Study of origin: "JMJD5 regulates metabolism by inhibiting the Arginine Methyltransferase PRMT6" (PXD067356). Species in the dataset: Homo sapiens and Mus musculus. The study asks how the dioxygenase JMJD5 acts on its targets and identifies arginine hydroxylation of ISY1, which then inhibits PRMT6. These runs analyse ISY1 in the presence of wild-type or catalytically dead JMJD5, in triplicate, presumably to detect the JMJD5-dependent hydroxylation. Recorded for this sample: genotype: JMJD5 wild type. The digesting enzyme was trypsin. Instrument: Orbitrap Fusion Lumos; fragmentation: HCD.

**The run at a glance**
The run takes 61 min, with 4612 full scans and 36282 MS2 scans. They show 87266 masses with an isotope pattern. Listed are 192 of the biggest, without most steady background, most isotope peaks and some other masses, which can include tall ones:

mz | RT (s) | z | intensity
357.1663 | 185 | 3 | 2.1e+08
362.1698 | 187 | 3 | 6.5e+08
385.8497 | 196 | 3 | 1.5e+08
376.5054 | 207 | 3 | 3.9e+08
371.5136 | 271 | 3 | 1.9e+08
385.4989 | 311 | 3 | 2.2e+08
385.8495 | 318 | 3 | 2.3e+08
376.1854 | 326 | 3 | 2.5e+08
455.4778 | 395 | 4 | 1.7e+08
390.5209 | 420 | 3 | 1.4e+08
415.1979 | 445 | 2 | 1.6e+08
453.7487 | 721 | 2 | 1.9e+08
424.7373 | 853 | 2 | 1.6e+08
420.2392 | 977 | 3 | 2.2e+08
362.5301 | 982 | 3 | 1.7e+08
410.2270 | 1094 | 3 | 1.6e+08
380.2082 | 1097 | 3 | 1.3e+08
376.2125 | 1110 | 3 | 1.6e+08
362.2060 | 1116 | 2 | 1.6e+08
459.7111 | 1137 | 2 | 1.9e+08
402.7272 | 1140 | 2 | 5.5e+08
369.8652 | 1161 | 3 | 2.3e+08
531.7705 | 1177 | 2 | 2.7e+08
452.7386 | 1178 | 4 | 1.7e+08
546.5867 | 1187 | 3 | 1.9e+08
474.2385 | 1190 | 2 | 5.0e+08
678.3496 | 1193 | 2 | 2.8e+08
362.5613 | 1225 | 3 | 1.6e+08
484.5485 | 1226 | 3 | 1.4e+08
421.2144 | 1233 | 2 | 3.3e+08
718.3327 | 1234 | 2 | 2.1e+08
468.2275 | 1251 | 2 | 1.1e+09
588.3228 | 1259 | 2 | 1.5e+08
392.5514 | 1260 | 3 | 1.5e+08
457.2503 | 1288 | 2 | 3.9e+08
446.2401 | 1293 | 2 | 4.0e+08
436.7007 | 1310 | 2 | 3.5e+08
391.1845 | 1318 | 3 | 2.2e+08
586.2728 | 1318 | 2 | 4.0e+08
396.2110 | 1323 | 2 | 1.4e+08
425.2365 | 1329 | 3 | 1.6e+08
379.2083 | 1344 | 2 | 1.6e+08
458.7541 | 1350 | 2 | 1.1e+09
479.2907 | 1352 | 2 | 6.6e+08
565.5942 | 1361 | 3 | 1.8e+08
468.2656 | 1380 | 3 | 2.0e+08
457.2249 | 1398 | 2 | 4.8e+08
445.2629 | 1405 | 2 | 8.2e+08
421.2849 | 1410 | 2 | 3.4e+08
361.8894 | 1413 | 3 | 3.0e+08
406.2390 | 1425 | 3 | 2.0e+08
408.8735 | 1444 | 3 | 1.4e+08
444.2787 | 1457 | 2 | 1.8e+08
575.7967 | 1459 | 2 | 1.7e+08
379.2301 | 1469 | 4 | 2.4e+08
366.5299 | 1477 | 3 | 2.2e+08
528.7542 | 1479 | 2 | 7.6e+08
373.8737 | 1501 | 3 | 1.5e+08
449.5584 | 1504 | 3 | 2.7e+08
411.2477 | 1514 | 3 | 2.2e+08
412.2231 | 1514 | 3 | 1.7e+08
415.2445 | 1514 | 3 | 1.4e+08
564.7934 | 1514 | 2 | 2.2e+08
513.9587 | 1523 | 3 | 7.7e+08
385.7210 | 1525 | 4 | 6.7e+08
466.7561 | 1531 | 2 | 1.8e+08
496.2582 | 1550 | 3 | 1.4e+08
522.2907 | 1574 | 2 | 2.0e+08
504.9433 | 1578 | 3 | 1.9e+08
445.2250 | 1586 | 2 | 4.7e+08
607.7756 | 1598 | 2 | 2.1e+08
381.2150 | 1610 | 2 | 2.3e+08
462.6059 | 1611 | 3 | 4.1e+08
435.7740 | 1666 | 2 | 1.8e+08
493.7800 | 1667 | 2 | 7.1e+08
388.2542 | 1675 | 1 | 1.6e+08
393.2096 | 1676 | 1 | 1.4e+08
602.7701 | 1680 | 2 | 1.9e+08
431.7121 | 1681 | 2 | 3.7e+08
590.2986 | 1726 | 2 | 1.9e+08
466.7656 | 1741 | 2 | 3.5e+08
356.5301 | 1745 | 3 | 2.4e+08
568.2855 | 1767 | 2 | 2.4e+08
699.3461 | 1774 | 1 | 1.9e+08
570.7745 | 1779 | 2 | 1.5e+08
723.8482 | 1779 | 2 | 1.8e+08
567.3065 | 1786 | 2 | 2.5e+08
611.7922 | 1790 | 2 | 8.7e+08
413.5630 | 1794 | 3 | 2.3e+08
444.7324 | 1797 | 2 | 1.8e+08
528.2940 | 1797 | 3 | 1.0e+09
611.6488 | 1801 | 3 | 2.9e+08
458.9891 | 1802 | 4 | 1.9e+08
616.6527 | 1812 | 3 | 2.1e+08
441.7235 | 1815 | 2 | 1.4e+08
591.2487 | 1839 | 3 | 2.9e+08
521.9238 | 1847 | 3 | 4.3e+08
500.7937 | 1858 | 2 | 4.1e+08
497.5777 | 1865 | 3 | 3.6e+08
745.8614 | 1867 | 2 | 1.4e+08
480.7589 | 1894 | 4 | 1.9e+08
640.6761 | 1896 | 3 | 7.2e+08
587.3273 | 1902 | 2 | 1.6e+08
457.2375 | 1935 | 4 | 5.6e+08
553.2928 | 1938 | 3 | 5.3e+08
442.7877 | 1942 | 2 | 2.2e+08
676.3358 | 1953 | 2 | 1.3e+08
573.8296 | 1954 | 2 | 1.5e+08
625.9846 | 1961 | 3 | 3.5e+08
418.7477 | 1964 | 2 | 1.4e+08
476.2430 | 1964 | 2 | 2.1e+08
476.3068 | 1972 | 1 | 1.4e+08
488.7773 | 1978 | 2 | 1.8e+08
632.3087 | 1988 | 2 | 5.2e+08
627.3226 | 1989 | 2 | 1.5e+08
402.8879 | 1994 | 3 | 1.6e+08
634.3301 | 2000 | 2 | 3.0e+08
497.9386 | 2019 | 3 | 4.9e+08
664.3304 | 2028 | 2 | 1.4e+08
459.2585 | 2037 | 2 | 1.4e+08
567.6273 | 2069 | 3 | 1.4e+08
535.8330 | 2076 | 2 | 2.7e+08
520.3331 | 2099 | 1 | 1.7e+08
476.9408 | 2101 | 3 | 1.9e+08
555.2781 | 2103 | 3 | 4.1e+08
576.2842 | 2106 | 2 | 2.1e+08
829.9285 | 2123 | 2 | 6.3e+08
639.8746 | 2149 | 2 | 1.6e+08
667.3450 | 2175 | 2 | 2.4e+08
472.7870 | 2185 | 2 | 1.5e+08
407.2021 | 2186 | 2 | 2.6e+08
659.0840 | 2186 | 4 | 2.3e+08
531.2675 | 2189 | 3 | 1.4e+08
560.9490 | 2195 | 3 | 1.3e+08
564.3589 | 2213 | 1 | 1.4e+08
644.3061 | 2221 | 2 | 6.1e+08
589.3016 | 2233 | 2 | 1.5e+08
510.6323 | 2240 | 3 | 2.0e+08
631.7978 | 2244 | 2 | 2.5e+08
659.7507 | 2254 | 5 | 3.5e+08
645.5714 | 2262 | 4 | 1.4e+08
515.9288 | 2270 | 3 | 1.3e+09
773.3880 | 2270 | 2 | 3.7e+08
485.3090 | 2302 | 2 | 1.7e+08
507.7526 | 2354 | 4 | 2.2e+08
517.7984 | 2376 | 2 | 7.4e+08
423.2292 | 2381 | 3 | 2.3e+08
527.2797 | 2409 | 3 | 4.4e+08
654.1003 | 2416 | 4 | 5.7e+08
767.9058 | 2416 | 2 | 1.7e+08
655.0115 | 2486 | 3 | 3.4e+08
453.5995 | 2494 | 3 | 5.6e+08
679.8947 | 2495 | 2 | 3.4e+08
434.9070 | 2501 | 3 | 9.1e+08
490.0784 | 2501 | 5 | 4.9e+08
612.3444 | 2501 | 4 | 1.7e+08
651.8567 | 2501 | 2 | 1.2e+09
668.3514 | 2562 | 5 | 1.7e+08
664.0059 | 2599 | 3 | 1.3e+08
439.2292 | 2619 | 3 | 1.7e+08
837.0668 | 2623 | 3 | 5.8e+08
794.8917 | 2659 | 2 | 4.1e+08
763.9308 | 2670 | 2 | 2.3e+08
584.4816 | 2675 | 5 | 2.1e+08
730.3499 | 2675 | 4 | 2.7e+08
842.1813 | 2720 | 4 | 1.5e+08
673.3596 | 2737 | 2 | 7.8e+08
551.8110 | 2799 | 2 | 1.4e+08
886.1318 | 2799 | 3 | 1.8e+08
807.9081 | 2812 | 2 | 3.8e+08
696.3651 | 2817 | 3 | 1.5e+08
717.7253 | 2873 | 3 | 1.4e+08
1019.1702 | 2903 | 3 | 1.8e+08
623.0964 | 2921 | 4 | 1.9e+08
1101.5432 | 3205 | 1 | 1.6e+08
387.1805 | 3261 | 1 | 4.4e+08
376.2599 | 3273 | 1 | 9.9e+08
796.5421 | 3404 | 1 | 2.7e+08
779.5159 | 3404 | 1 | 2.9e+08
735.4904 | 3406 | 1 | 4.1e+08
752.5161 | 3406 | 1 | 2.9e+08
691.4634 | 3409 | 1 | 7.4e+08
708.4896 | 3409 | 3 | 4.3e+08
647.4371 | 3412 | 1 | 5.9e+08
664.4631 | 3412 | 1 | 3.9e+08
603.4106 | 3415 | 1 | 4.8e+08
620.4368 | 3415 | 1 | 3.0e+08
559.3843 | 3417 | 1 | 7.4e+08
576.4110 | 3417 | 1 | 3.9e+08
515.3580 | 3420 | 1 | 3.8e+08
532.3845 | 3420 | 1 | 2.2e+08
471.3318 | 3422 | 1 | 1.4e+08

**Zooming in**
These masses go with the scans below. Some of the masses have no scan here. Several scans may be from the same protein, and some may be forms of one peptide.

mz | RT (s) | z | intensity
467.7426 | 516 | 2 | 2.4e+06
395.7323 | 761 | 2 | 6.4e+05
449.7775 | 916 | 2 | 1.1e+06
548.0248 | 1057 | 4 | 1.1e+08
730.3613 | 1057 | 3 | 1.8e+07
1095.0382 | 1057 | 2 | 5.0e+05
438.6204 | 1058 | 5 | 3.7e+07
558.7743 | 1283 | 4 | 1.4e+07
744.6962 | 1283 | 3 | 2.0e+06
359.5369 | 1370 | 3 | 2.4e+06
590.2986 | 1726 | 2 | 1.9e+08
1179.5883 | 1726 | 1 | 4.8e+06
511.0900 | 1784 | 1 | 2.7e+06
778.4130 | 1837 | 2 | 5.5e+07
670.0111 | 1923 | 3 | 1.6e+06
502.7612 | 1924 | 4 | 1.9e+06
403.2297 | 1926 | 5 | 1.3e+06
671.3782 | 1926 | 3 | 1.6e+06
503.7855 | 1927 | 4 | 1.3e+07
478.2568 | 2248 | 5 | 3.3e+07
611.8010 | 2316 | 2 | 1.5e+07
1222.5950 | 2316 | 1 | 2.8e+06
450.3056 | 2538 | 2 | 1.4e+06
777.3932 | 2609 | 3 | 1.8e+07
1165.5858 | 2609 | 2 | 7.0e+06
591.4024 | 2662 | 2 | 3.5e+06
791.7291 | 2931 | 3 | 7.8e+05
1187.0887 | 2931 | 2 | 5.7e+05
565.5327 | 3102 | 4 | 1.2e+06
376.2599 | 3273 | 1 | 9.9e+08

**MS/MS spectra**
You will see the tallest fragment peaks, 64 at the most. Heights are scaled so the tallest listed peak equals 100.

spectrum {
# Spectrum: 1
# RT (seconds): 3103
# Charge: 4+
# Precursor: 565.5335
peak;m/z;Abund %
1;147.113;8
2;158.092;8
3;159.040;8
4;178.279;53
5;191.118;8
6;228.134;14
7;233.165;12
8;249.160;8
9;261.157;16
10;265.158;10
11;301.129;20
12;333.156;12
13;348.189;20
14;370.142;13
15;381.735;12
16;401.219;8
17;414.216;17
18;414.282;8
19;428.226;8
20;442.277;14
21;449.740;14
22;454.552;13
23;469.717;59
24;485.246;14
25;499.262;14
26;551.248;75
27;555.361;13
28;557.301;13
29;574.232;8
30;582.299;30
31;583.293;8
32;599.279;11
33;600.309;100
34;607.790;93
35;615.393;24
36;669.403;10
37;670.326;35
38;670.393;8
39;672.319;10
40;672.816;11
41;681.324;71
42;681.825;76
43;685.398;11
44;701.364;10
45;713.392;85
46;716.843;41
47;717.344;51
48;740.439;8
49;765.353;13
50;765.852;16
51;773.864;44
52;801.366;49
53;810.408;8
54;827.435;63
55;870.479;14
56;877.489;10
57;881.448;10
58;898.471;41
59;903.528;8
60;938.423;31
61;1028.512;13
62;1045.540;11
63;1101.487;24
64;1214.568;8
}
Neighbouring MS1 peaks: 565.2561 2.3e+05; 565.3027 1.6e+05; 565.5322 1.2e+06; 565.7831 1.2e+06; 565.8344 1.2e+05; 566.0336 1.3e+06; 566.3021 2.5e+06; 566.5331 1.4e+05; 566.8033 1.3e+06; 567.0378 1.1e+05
Peptide: (carb)-DLRATLNAFLYHMGQHSNK - 65%
Protein: ATPase family AAA domain-containing protein 3B (ATAD3B, Q5T9A4), if the peptide is right
Marked peaks: 147.113 -> y1; 159.040 -> b1; 228.134 -> internal-LN; 261.157 -> y2; 301.129 -> internal-YH; 333.156 -> internal-NAF; 348.189 -> y3; 414.216 -> internal-LYH; 428.226 -> b3; 442.277 -> internal-LRAT; 449.740 -> b8²⁺; 454.552 -> y11³⁺; 469.717 -> y8²⁺; 485.246 -> y4; 499.262 -> b4; 551.248 -> y9²⁺; 582.299 -> b5-H2O; 599.279 -> y10-NH3²⁺; 600.309 -> b5; 607.790 -> y10²⁺; 670.326 -> y6; 672.319 -> y11-H2O²⁺; 672.816 -> y11-NH3²⁺; 681.324 -> y11²⁺; 681.825 -> y11²⁺ 13C; 685.398 -> a6; 713.392 -> b6; 716.843 -> y12²⁺; 717.344 -> y12²⁺ 13C; 765.353 -> y13-NH3²⁺; 765.852 -> y13-NH3²⁺ 13C; 773.864 -> y13²⁺; 801.366 -> y7; 810.408 -> b7-NH3; 827.435 -> b7; 870.479 -> a8; 881.448 -> b8-NH3; 898.471 -> b8; 938.423 -> y8; 1028.512 -> b9-NH3; 1045.540 -> b9; 1101.487 -> y9; 1214.568 -> y10

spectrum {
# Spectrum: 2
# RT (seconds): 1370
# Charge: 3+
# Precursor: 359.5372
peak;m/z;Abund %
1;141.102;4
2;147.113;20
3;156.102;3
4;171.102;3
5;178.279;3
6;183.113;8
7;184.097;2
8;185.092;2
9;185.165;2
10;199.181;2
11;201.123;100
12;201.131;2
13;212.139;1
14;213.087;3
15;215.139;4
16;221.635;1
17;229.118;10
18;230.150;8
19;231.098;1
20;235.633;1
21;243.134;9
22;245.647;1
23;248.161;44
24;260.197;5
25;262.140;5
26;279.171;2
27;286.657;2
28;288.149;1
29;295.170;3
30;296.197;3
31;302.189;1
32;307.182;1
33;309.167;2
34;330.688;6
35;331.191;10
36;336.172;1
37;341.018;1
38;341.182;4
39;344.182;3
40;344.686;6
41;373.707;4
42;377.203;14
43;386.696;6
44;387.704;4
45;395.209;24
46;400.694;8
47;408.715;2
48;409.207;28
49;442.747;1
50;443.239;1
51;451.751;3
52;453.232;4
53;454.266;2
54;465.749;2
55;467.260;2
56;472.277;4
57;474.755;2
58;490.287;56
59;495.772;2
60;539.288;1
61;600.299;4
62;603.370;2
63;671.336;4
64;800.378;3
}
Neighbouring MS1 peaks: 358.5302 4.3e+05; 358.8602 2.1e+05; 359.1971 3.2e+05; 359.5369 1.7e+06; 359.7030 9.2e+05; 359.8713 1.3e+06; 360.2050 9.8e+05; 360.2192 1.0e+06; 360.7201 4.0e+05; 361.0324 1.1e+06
Peptide: (carb)-RRNFAELK - 70%
Protein: Large ribosomal subunit protein uL30 (RPL7, P18124), if the peptide is right
Marked peaks: 147.113 -> y1; 221.635 -> y4-H2O²⁺; 235.633 -> b3²⁺; 260.197 -> y2; 295.170 -> y5-H2O²⁺; 309.167 -> b4²⁺; 336.172 -> b5-NH3²⁺; 344.686 -> b5²⁺; 400.694 -> b6-NH3²⁺; 409.207 -> b6²⁺; 453.232 -> b3-NH3; 465.749 -> b7²⁺; 600.299 -> b4-NH3; 671.336 -> b5-NH3; 800.378 -> b6-NH3

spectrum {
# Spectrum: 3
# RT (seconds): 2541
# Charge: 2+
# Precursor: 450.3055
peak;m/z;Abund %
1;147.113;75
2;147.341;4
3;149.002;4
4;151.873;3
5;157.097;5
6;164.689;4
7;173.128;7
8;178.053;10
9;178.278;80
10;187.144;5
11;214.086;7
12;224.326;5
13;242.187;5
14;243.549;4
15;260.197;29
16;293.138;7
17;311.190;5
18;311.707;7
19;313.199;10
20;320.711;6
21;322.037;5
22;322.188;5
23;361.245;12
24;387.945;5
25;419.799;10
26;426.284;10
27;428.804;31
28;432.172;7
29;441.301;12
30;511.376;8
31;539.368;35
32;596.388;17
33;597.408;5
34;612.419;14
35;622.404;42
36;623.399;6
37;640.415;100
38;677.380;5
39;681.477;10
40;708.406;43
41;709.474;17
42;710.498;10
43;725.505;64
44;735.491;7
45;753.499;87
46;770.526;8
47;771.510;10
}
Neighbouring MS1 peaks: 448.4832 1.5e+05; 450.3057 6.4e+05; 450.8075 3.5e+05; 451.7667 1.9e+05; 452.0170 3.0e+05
Peptide: (carb)-IRLLTLK - 85%
Protein: Acyl-CoA dehydrogenase family member 11 (ACAD11, Q709F0)
Marked peaks: 147.113 -> y1; 157.097 -> b1; 242.187 -> y2-H2O; 260.197 -> y2; 311.707 -> b5-H2O²⁺; 313.199 -> b2; 320.711 -> b5²⁺; 361.245 -> y3; 426.284 -> b3; 441.301 -> precursor-H2O²⁺; 511.376 -> a4; 539.368 -> b4; 612.419 -> a5; 622.404 -> b5-H2O; 640.415 -> b5; 725.505 -> y6-H2O; 735.491 -> b6-H2O; 753.499 -> b6

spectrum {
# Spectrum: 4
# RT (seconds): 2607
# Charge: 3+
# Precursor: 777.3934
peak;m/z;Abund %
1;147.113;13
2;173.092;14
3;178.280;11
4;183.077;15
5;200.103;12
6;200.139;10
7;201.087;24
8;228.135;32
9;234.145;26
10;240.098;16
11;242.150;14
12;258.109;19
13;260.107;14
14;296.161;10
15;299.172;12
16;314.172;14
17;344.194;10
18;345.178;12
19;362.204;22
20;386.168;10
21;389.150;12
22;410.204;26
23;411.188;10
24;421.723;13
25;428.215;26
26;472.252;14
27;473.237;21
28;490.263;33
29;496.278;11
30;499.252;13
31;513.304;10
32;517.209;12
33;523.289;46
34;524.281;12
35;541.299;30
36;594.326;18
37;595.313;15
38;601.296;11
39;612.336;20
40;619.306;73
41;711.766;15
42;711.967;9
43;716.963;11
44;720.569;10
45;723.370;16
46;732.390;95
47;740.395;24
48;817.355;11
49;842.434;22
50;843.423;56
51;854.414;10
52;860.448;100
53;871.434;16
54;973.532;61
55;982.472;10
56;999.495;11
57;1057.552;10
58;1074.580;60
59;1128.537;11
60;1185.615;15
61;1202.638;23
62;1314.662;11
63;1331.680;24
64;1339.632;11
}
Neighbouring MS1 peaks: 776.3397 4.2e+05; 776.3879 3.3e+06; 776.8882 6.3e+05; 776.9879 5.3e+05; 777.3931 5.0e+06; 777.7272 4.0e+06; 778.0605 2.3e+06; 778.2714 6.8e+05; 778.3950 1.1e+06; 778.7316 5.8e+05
Peptide: EALNLAQMQEQTLQLEQQSK - 99%
Protein: ATPase family AAA domain-containing protein 3B (ATAD3B, Q5T9A4)
Marked peaks: 147.113 -> y1; 173.092 -> a2; 183.077 -> b2-H2O; 200.103 -> internal-AQ; 200.139 -> internal-LN-CO; 201.087 -> b2; 228.135 -> internal-LN; 234.145 -> y2; 240.098 -> internal-QE-H2O; 242.150 -> internal-LQ; 258.109 -> internal-QE; 260.107 -> internal-QM; 296.161 -> b3-H2O; 299.172 -> internal-ALN; 314.172 -> b3; 344.194 -> y3-H2O; 345.178 -> y3-NH3; 362.204 -> y3; 386.168 -> internal-QEQ; 389.150 -> internal-MQE; 410.204 -> b4-H2O; 411.188 -> b4-NH3; 421.723 -> y7-H2O²⁺; 428.215 -> b4; 472.252 -> y4-H2O; 473.237 -> y4-NH3; 490.263 -> y4; 499.252 -> internal-QLEQ; 513.304 -> a5; 517.209 -> internal-QMQE; 523.289 -> b5-H2O; 541.299 -> b5; 594.326 -> b6-H2O; 595.313 -> b6-NH3; 601.296 -> y5-H2O; 612.336 -> b6; 619.306 -> y5; 723.370 -> b7-NH3; 732.390 -> y6; 740.395 -> b7; 842.434 -> y7-H2O; 843.423 -> y7-NH3; 854.414 -> b8-NH3; 860.448 -> y7; 871.434 -> b8; 973.532 -> y8; 982.472 -> b9-NH3; 999.495 -> b9; 1057.552 -> y9-NH3; 1074.580 -> y9; 1128.537 -> b10; 1185.615 -> y10-NH3; 1202.638 -> y10; 1314.662 -> y11-NH3; 1331.680 -> y11; 1339.632 -> b12-H2O

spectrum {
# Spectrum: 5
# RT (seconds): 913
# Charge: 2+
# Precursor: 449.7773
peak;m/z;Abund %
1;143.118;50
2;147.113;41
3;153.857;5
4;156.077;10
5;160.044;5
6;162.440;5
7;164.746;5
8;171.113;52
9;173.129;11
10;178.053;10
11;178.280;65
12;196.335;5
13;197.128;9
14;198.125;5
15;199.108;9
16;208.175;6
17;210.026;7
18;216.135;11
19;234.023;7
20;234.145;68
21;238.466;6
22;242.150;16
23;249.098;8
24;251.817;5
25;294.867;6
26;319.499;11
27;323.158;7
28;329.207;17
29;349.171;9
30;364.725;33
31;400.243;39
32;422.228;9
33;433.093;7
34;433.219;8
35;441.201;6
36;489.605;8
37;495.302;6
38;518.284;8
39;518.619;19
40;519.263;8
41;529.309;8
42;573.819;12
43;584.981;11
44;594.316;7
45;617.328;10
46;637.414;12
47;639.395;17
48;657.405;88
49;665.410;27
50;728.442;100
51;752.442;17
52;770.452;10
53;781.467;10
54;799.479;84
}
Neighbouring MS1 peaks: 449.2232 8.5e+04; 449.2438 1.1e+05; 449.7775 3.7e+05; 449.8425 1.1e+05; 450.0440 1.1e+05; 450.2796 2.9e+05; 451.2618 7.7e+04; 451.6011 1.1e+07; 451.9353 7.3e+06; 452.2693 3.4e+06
Peptide: VAAPRAVSK - 99%
Protein: Acyl-CoA dehydrogenase family member 11 (ACAD11, Q709F0)
Marked peaks: 143.118 -> a2; 147.113 -> y1; 171.113 -> b2; 216.135 -> y2-H2O; 234.145 -> y2; 242.150 -> b3; 329.207 -> y6²⁺; 364.725 -> y7²⁺; 400.243 -> y8²⁺; 495.302 -> b5; 637.414 -> a7; 639.395 -> y6-H2O; 657.405 -> y6; 665.410 -> b7; 728.442 -> y7; 752.442 -> b8; 781.467 -> y8-H2O; 799.479 -> y8

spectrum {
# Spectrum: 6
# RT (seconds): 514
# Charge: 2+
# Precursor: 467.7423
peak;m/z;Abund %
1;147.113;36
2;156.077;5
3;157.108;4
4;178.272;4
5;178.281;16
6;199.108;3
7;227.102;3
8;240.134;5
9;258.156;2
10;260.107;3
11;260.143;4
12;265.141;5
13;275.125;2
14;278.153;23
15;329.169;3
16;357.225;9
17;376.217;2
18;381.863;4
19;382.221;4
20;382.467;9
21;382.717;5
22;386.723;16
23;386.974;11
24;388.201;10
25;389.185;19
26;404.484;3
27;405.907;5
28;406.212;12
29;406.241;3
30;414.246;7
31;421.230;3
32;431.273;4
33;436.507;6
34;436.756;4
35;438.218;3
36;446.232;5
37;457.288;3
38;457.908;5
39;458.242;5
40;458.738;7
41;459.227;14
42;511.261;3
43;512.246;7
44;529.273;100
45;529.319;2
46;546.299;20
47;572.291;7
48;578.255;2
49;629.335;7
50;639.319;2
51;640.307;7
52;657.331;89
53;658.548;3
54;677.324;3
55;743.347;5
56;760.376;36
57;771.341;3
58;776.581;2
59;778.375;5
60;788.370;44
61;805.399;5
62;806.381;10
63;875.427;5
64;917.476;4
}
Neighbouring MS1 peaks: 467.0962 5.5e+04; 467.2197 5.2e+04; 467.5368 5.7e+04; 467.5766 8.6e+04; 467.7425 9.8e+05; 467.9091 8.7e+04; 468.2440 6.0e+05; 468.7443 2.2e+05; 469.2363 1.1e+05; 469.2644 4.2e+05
Peptide: RTVGDQMK - 99%
Protein: Pre-mRNA-processing factor 6 (PRPF6, O94906)
Marked peaks: 147.113 -> y1; 258.156 -> b2; 260.107 -> internal-QM; 260.143 -> y2-H2O; 265.141 -> b5²⁺; 278.153 -> y2; 329.169 -> b6²⁺; 357.225 -> b3; 388.201 -> y3-H2O; 389.185 -> y3-NH3; 406.212 -> y3; 414.246 -> b4; 458.738 -> precursor-H2O²⁺; 459.227 -> precursor-NH3²⁺; 511.261 -> b5-H2O; 512.246 -> b5-NH3; 529.273 -> b5; 578.255 -> y5; 629.335 -> a6; 639.319 -> b6-H2O; 640.307 -> b6-NH3; 657.331 -> b6; 677.324 -> y6; 760.376 -> a7; 771.341 -> b7-NH3; 778.375 -> y7; 788.370 -> b7

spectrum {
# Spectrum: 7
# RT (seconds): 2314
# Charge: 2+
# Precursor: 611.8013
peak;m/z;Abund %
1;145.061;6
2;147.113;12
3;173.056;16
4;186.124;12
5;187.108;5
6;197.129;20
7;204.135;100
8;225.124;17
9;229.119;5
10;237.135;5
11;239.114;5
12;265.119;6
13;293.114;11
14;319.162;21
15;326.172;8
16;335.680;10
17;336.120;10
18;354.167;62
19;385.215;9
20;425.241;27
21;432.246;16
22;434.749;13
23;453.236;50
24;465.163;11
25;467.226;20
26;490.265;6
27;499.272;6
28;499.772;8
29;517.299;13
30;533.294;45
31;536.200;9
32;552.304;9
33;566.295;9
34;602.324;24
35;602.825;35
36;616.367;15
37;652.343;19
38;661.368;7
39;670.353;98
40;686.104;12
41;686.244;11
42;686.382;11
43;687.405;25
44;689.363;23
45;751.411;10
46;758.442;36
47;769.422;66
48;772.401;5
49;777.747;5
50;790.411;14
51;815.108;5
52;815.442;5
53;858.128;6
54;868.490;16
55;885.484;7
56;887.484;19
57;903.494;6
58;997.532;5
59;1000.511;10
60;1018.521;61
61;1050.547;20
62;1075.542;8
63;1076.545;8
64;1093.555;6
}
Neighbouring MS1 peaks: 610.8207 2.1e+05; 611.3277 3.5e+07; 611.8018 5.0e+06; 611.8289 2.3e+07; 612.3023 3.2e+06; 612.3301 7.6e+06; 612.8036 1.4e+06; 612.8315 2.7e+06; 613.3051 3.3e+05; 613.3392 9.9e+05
Peptide: (carb)-EYEAAVEQLK - 90%
Protein: ATPase family AAA domain-containing protein 3B (ATAD3B, Q5T9A4) (or a close relative)
Marked peaks: 145.061 -> a1; 147.113 -> y1; 173.056 -> b1; 336.120 -> b2; 465.163 -> b3; 517.299 -> y4; 536.200 -> b4; 616.367 -> y5; 687.405 -> y6; 758.442 -> y7; 887.484 -> y8; 1050.547 -> y9

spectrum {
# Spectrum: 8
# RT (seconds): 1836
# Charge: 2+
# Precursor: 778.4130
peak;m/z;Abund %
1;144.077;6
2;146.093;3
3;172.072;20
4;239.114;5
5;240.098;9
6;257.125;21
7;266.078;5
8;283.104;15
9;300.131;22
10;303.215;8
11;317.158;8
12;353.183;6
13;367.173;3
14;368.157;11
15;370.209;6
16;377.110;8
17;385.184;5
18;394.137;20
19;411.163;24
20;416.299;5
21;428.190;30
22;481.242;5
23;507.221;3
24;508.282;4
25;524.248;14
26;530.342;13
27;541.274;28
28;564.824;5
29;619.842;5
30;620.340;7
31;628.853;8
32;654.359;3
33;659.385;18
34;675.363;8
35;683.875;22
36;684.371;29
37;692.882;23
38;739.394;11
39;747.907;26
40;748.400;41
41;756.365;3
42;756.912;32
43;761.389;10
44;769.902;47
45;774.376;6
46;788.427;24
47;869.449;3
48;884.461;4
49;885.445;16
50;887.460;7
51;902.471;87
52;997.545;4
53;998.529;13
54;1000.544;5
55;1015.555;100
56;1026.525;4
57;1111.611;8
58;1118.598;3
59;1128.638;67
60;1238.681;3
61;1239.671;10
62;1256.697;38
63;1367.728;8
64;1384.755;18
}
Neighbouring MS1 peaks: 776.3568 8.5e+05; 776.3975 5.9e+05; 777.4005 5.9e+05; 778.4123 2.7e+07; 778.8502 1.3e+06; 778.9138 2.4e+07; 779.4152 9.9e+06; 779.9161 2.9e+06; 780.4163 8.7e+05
Peptide: (carb)-QQQLLNEENLRK - 85%
Protein: ATPase family AAA domain-containing protein 3B (ATAD3B, Q5T9A4) (or a close relative)
Marked peaks: 144.077 -> a1; 172.072 -> b1; 257.125 -> internal-QQ; 283.104 -> b2-NH3; 300.131 -> b2; 303.215 -> y2; 370.209 -> internal-QQL; 411.163 -> b3-NH3; 416.299 -> y3; 428.190 -> b3; 508.282 -> y8²⁺; 524.248 -> b4-NH3; 530.342 -> y4; 541.274 -> b4; 564.824 -> y9²⁺; 619.842 -> y10-H2O²⁺; 620.340 -> y10-NH3²⁺; 628.853 -> y10²⁺; 654.359 -> b5; 659.385 -> y5; 683.875 -> y11-H2O²⁺; 684.371 -> y11-NH3²⁺; 692.882 -> y11²⁺; 769.902 -> precursor-NH3²⁺; 788.427 -> y6; 884.461 -> y7-H2O; 885.445 -> y7-NH3; 902.471 -> y7; 997.545 -> y8-H2O; 998.529 -> y8-NH3; 1015.555 -> y8; 1111.611 -> y9-NH3; 1128.638 -> y9; 1238.681 -> y10-H2O; 1239.671 -> y10-NH3; 1256.697 -> y10; 1367.728 -> y11-NH3; 1384.755 -> y11

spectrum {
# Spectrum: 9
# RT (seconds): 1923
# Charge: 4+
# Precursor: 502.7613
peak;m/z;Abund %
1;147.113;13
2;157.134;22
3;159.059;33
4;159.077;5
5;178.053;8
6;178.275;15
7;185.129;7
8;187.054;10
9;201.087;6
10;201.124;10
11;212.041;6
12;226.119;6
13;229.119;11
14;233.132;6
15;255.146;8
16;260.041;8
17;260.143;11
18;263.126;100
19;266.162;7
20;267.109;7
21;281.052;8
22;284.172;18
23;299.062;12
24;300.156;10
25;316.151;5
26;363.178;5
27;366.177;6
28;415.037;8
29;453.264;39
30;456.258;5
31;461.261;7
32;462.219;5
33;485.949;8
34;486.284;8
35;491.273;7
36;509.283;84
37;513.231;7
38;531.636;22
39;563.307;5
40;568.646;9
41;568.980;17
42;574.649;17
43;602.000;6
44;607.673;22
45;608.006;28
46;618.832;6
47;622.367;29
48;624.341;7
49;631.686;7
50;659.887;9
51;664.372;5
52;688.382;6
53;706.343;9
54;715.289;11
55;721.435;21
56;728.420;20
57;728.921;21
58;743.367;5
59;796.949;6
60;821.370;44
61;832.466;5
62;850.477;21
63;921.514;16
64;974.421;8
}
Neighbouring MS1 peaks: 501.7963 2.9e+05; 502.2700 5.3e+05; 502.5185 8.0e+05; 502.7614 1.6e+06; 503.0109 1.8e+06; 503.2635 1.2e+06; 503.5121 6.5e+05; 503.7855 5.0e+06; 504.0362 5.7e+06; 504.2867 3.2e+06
Peptide: MKPGATGESDLAEVLPQHK - 99%
Protein: Acyl-CoA dehydrogenase family member 11 (ACAD11, Q709F0)
Marked peaks: 147.113 -> y1; 226.119 -> internal-PGA; 255.146 -> y4²⁺; 260.143 -> b2; 266.162 -> y2-H2O; 284.172 -> y2; 300.156 -> internal-DLA; 316.151 -> internal-SDL; 363.178 -> internal-PQH; 461.261 -> y8²⁺; 491.273 -> y4-H2O; 509.283 -> y4; 513.231 -> internal-PGATGE; 618.832 -> y11²⁺; 622.367 -> y5; 721.435 -> y6; 832.466 -> y7-H2O; 850.477 -> y7; 921.514 -> y8; 974.421 -> b10

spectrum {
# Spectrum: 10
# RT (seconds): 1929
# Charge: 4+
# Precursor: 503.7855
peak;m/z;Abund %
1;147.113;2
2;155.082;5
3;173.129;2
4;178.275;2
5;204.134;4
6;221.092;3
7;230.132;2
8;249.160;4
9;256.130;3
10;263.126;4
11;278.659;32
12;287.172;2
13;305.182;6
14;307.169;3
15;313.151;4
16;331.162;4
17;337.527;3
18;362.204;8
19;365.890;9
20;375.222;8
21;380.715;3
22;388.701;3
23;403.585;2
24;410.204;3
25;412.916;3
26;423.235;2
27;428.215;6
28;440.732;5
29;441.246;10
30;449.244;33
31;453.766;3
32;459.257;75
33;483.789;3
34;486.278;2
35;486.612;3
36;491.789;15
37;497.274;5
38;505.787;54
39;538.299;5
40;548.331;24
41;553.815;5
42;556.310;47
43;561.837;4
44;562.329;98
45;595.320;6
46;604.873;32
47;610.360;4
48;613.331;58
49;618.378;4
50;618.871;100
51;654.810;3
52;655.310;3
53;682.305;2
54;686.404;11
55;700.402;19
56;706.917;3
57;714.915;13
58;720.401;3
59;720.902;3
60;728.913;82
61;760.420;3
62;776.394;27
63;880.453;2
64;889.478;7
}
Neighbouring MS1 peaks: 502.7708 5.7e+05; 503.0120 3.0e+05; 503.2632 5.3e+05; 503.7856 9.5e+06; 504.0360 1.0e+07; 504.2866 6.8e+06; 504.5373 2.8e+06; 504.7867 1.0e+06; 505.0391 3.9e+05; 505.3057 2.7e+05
Peptide: NRGLYRHILLYGPPGTGK - 99%
Protein: ATPase family AAA domain-containing protein 3B (ATAD3B, Q5T9A4) (or a close relative)
Marked peaks: 147.113 -> y1; 155.082 -> internal-GP; 204.134 -> y2; 221.092 -> internal-YG; 230.132 -> y5²⁺; 256.130 -> internal-PGT; 278.659 -> y6²⁺; 287.172 -> y3-H2O; 305.182 -> y3; 307.169 -> y7²⁺; 313.151 -> internal-PGTG; 337.527 -> b8³⁺; 362.204 -> y4; 375.222 -> b9³⁺; 380.715 -> b6²⁺; 388.701 -> y8²⁺; 410.204 -> internal-PPGTG; 412.916 -> b10³⁺; 440.732 -> b7-NH3²⁺; 441.246 -> y5-H2O; 449.244 -> b7²⁺; 459.257 -> y5; 486.278 -> b12³⁺; 486.612 -> b12³⁺ 13C; 497.274 -> b8-NH3²⁺; 505.787 -> b8²⁺; 538.299 -> y6-H2O; 553.815 -> b9-NH3²⁺; 556.310 -> y6; 562.329 -> b9²⁺; 595.320 -> y7-H2O; 610.360 -> b10-NH3²⁺; 613.331 -> y7; 618.871 -> b10²⁺; 700.402 -> b11²⁺; 720.401 -> b12-NH3²⁺; 720.902 -> b12-NH3²⁺ 13C; 728.913 -> b12²⁺; 760.420 -> b6; 776.394 -> y8; 880.453 -> b7-NH3; 889.478 -> y9

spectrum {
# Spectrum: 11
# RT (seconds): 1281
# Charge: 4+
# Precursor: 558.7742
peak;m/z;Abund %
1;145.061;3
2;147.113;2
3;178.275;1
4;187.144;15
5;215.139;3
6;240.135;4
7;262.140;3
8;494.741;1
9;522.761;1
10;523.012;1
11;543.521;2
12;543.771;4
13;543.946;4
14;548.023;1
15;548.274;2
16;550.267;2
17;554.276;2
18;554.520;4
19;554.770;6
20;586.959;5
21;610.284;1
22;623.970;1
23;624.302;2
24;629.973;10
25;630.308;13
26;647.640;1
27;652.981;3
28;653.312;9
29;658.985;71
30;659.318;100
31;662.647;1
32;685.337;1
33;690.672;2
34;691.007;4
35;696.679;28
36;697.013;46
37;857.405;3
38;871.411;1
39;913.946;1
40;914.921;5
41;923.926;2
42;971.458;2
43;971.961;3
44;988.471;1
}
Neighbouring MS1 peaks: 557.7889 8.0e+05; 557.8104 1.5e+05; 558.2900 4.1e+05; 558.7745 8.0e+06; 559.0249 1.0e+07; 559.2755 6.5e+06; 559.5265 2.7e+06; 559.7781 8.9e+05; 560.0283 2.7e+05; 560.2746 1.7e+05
Peptide: (carb)-TLSEETRQHQARAQYQDK - 85%
Protein: ATPase family AAA domain-containing protein 3B (ATAD3B, Q5T9A4) (or a close relative)
Marked peaks: 145.061 -> b1; 147.113 -> y1; 240.135 -> b2-H2O; 262.140 -> y2; 494.741 -> b8²⁺; 522.761 -> y17⁴⁺; 523.012 -> y17⁴⁺ 13C; 543.946 -> y13³⁺; 554.276 -> y9²⁺; 554.520 -> precursor-NH3⁴⁺; 554.770 -> precursor-NH3⁴⁺ 13C; 586.959 -> y14³⁺; 629.973 -> y15³⁺; 630.308 -> y15³⁺ 13C; 658.985 -> y16³⁺; 659.318 -> y16³⁺ 13C; 696.679 -> y17³⁺; 697.013 -> y17³⁺ 13C; 988.471 -> b8

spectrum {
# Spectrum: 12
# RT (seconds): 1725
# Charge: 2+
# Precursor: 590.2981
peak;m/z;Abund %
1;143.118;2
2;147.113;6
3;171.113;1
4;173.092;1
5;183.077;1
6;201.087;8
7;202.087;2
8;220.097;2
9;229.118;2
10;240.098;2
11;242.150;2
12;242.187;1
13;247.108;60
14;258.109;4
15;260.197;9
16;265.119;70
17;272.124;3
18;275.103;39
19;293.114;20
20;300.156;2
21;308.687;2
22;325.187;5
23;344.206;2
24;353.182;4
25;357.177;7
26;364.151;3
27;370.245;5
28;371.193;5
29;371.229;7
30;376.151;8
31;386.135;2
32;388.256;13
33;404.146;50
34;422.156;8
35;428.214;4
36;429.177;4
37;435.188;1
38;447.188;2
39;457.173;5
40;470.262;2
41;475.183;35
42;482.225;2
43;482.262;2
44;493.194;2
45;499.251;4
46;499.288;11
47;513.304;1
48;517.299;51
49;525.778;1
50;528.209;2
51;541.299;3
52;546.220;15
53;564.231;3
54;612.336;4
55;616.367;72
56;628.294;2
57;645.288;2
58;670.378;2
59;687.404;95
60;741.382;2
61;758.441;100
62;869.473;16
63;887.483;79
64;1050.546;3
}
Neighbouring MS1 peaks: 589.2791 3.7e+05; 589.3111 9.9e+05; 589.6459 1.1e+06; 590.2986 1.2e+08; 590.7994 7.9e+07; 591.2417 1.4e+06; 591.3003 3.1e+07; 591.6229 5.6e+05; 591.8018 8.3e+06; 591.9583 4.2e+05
Relative to scan 7, this peptide measures about 43.01 Da lighter. The peaks in common include scan 7's y1, y4, y5, y6, y7, y8 and y9. Shifted by that mass: that scan's b2 to 293.114, b3 to 422.156, b4 to 493.194.
Peptide: EYEAAVEQLK - 99%
Protein: ATPase family AAA domain-containing protein 3B (ATAD3B, Q5T9A4) (or a close relative)
Marked peaks: 143.118 -> internal-AV-CO; 147.113 -> y1; 171.113 -> internal-AV; 173.092 -> internal-EA-CO; 183.077 -> internal-EA-H2O; 201.087 -> internal-EA; 229.118 -> internal-VE; 240.098 -> internal-EQ-H2O; 242.150 -> internal-QL; 242.187 -> y2-H2O; 258.109 -> internal-EQ; 260.197 -> y2; 265.119 -> a2; 272.124 -> internal-EAA; 275.103 -> b2-H2O; 293.114 -> b2; 300.156 -> internal-AVE; 308.687 -> y5²⁺; 344.206 -> y6²⁺; 353.182 -> internal-EQL-H2O; 357.177 -> internal-VEQ; 364.151 -> internal-YEA; 370.245 -> y3-H2O; 371.193 -> internal-EQL; 371.229 -> y3-NH3; 388.256 -> y3; 404.146 -> b3-H2O; 422.156 -> b3; 428.214 -> internal-AVEQ; 435.188 -> internal-YEAA; 470.262 -> internal-VEQL; 475.183 -> b4-H2O; 493.194 -> b4; 499.288 -> y4-H2O; 517.299 -> y4; 525.778 -> y9²⁺; 546.220 -> b5-H2O; 564.231 -> b5; 616.367 -> y5; 645.288 -> b6-H2O; 670.378 -> y6-NH3; 687.404 -> y6; 758.441 -> y7; 869.473 -> y8-H2O; 887.483 -> y8; 1050.546 -> y9

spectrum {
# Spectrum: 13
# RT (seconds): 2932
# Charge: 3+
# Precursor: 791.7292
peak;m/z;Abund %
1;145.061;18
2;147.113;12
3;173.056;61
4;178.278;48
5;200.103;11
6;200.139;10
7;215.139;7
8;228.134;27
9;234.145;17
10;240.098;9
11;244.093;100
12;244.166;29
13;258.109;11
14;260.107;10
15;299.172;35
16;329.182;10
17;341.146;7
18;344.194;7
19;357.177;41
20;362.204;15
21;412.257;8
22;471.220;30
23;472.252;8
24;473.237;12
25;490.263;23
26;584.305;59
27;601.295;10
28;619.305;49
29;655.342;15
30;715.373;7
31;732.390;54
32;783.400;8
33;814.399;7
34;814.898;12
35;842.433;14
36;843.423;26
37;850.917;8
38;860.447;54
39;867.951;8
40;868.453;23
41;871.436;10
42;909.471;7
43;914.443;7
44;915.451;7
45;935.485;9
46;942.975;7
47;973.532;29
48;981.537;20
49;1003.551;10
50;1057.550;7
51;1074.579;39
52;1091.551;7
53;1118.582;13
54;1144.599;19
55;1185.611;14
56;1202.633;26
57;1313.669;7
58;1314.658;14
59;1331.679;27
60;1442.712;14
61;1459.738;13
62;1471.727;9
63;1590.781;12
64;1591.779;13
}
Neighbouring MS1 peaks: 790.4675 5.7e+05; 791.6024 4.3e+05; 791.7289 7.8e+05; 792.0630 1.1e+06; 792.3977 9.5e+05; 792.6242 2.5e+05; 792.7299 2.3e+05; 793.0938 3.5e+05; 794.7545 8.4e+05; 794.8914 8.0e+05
Relative to scan 4, this peptide measures about 43.01 Da heavier. The peaks in common include scan 4's y4, y5, y6, y7, y8, y9, y10 and y11. Shifted by that mass: scan 4's b2 to 244.093, b3 to 357.177, b4 to 471.220, b5 to 584.305, b6 to 655.342.
Peptide: (carb)-EALNLAQMQEQTLQLEQQSK - 90%
Protein: ATPase family AAA domain-containing protein 3B (ATAD3B, Q5T9A4)
Marked peaks: 145.061 -> a1; 147.113 -> y1; 173.056 -> b1; 200.103 -> internal-AQ; 200.139 -> internal-LN-CO; 215.139 -> internal-TL; 228.134 -> internal-LN; 234.145 -> y2; 240.098 -> internal-QE-H2O; 244.093 -> b2; 258.109 -> internal-QE; 260.107 -> internal-QM; 299.172 -> internal-ALN; 329.182 -> a3; 344.194 -> y3-H2O; 357.177 -> b3; 362.204 -> y3; 412.257 -> internal-ALNL; 471.220 -> b4; 472.252 -> y4-H2O; 473.237 -> y4-NH3; 490.263 -> y4; 584.305 -> b5; 601.295 -> y5-H2O; 619.305 -> y5; 655.342 -> b6; 732.390 -> y6; 783.400 -> b7; 842.433 -> y7-H2O; 843.423 -> y7-NH3; 850.917 -> y14-H2O²⁺; 860.447 -> y7; 914.443 -> b8; 915.451 -> b8 13C; 942.975 -> y16-H2O²⁺; 973.532 -> y8; 1057.550 -> y9-NH3; 1074.579 -> y9; 1185.611 -> y10-NH3; 1202.633 -> y10; 1313.669 -> y11-H2O; 1314.658 -> y11-NH3; 1331.679 -> y11; 1442.712 -> y12-NH3; 1459.738 -> y12; 1590.781 -> y13; 1591.779 -> y13 13C

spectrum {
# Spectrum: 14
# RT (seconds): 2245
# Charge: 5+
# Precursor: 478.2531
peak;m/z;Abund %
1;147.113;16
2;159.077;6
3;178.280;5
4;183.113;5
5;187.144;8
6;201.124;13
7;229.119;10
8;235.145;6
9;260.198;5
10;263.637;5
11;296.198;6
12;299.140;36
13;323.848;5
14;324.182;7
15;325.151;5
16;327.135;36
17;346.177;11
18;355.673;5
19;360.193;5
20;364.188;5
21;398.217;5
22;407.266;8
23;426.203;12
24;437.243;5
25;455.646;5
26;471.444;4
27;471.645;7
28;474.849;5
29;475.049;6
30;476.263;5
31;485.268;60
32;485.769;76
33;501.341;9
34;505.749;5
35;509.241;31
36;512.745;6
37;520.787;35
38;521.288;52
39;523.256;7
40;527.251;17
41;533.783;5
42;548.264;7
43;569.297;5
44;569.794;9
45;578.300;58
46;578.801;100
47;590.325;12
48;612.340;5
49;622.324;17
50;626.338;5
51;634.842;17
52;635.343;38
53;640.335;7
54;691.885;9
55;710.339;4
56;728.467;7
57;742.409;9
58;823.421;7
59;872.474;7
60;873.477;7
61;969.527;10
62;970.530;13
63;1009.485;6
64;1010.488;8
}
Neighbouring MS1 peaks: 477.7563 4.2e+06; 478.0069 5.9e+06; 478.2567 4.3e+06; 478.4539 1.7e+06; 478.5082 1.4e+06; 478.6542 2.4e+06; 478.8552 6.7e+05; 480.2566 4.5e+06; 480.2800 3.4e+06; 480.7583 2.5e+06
Peptide: NHGTRESLEALLQRAVAHC(cam)PK - 90%
Protein: Pre-mRNA-processing factor 6 (PRPF6, O94906)
Marked peaks: 147.113 -> y1; 474.849 -> precursor-NH3⁵⁺; 475.049 -> precursor-NH3⁵⁺ 13C; 512.745 -> b9²⁺; 533.783 -> y9²⁺; 548.264 -> b10²⁺; 590.325 -> y10²⁺

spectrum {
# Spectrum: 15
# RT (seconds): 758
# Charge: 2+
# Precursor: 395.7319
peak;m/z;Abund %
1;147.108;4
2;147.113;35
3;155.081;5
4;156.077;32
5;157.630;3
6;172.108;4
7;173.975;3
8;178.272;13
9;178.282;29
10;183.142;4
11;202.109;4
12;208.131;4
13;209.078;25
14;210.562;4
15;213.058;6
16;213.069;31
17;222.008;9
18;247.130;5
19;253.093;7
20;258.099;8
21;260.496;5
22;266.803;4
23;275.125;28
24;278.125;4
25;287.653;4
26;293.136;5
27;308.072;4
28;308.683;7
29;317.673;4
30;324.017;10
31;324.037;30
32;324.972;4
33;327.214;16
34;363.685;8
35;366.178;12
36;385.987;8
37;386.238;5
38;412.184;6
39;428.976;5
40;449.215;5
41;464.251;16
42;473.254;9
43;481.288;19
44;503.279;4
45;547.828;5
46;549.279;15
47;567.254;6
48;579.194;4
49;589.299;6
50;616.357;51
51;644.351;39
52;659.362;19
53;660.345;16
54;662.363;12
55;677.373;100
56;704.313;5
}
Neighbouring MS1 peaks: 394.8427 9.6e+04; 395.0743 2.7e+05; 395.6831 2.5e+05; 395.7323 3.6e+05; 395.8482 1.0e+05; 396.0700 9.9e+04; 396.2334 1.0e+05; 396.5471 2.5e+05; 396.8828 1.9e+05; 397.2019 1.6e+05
Peptide: IGRPGYK - 80%
Protein: Splicing factor 3A subunit 2 (SF3A2, Q15428), if the peptide is right
Marked peaks: 147.113 -> y1; 327.214 -> b3; 464.251 -> y4; 481.288 -> b5; 616.357 -> a6; 644.351 -> b6; 660.345 -> y6-NH3; 677.373 -> y6

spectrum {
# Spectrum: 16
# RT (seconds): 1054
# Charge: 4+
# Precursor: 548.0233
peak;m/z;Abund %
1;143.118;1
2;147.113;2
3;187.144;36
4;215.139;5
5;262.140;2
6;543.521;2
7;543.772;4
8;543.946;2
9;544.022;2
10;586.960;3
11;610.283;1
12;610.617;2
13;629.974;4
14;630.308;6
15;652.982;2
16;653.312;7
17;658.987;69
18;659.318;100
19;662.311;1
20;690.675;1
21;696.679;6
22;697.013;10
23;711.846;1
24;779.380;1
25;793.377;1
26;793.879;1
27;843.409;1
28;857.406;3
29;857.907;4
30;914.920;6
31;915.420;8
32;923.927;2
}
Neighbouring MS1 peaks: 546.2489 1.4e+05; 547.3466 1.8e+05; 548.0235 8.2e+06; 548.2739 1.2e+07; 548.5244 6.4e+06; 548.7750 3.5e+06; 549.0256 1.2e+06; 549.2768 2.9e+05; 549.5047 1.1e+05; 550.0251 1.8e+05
Against scan 11, the neutral mass is about 43.00 Da lighter. Shared peaks include scan 11's y1, y2, y13³⁺, y14³⁺, y15³⁺, y16³⁺ and y17³⁺.
Peptide: TLSEETRQHQARAQYQDK - 90%
Protein: ATPase family AAA domain-containing protein 3B (ATAD3B, Q5T9A4) (or a close relative)
Marked peaks: 147.113 -> y1; 187.144 -> a2; 215.139 -> b2; 262.140 -> y2; 543.521 -> precursor-H2O⁴⁺; 543.772 -> precursor-NH3⁴⁺; 543.946 -> y13³⁺; 544.022 -> precursor-NH3⁴⁺ 13C; 586.960 -> y14³⁺; 629.974 -> y15³⁺; 630.308 -> y15³⁺ 13C; 658.987 -> y16³⁺; 659.318 -> y16³⁺ 13C; 696.679 -> y17³⁺; 697.013 -> y17³⁺ 13C

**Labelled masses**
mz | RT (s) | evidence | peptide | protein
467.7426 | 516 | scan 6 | RTVGDQMK | PRPF6
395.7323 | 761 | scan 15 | IGRPGYK (uncertain) | SF3A2, if the peptide is right
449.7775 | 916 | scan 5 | VAAPRAVSK | ACAD11
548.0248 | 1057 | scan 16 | TLSEETRQHQARAQYQDK | ATAD3B (or a close relative)
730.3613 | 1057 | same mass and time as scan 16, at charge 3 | TLSEETRQHQARAQYQDK | ATAD3B (or a close relative)
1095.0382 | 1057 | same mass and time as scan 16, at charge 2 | TLSEETRQHQARAQYQDK | ATAD3B (or a close relative)
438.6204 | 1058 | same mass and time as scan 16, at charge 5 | TLSEETRQHQARAQYQDK | ATAD3B (or a close relative)
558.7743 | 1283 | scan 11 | (carb)-TLSEETRQHQARAQYQDK | ATAD3B (or a close relative)
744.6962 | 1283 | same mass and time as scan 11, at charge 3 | (carb)-TLSEETRQHQARAQYQDK | ATAD3B (or a close relative)
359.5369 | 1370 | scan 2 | (carb)-RRNFAELK (uncertain) | RPL7, if the peptide is right
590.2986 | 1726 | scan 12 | EYEAAVEQLK | ATAD3B (or a close relative)
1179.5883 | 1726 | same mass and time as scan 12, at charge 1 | EYEAAVEQLK | ATAD3B (or a close relative)
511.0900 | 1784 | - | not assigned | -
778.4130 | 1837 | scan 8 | (carb)-QQQLLNEENLRK | ATAD3B (or a close relative)
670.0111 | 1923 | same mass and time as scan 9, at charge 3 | MKPGATGESDLAEVLPQHK | ACAD11
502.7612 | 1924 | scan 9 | MKPGATGESDLAEVLPQHK | ACAD11
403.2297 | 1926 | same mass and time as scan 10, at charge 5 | NRGLYRHILLYGPPGTGK | ATAD3B (or a close relative)
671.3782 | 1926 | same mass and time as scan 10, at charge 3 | NRGLYRHILLYGPPGTGK | ATAD3B (or a close relative)
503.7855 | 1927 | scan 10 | NRGLYRHILLYGPPGTGK | ATAD3B (or a close relative)
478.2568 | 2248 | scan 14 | NHGTRESLEALLQRAVAHC(cam)PK | PRPF6
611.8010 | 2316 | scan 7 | (carb)-EYEAAVEQLK | ATAD3B (or a close relative)
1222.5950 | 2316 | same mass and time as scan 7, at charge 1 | (carb)-EYEAAVEQLK | ATAD3B (or a close relative)
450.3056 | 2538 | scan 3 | (carb)-IRLLTLK | ACAD11
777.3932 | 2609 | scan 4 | EALNLAQMQEQTLQLEQQSK | ATAD3B
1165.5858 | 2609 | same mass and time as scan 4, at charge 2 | EALNLAQMQEQTLQLEQQSK | ATAD3B
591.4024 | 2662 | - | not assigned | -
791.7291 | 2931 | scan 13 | (carb)-EALNLAQMQEQTLQLEQQSK | ATAD3B
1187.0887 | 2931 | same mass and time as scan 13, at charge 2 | (carb)-EALNLAQMQEQTLQLEQQSK | ATAD3B
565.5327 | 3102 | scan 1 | (carb)-DLRATLNAFLYHMGQHSNK (uncertain) | ATAD3B, if the peptide is right
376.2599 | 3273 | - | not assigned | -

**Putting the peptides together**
- Scans 3, 5 and 9: 3 peptides of Acyl-CoA dehydrogenase family member 11 (ACAD11, Q709F0). These scans cover residues 1-19, 684-690 and 712-720 of its 780 residues.
- Scans 4, 7, 8, 10, 11, 12, 13 and 16: 5 peptides of ATPase family AAA domain-containing protein 3B (ATAD3B, Q5T9A4). These scans cover residues 73-92, 95-104, 118-135, 147-158 and 341-358 of its 648 residues. 4 of the peptides could also come from a close relative. Scan 1 may belong here too.
- Scans 6 and 14: 2 peptides of Pre-mRNA-processing factor 6 (PRPF6, O94906). These scans cover residues 54-61 and 586-606 of its 941 residues.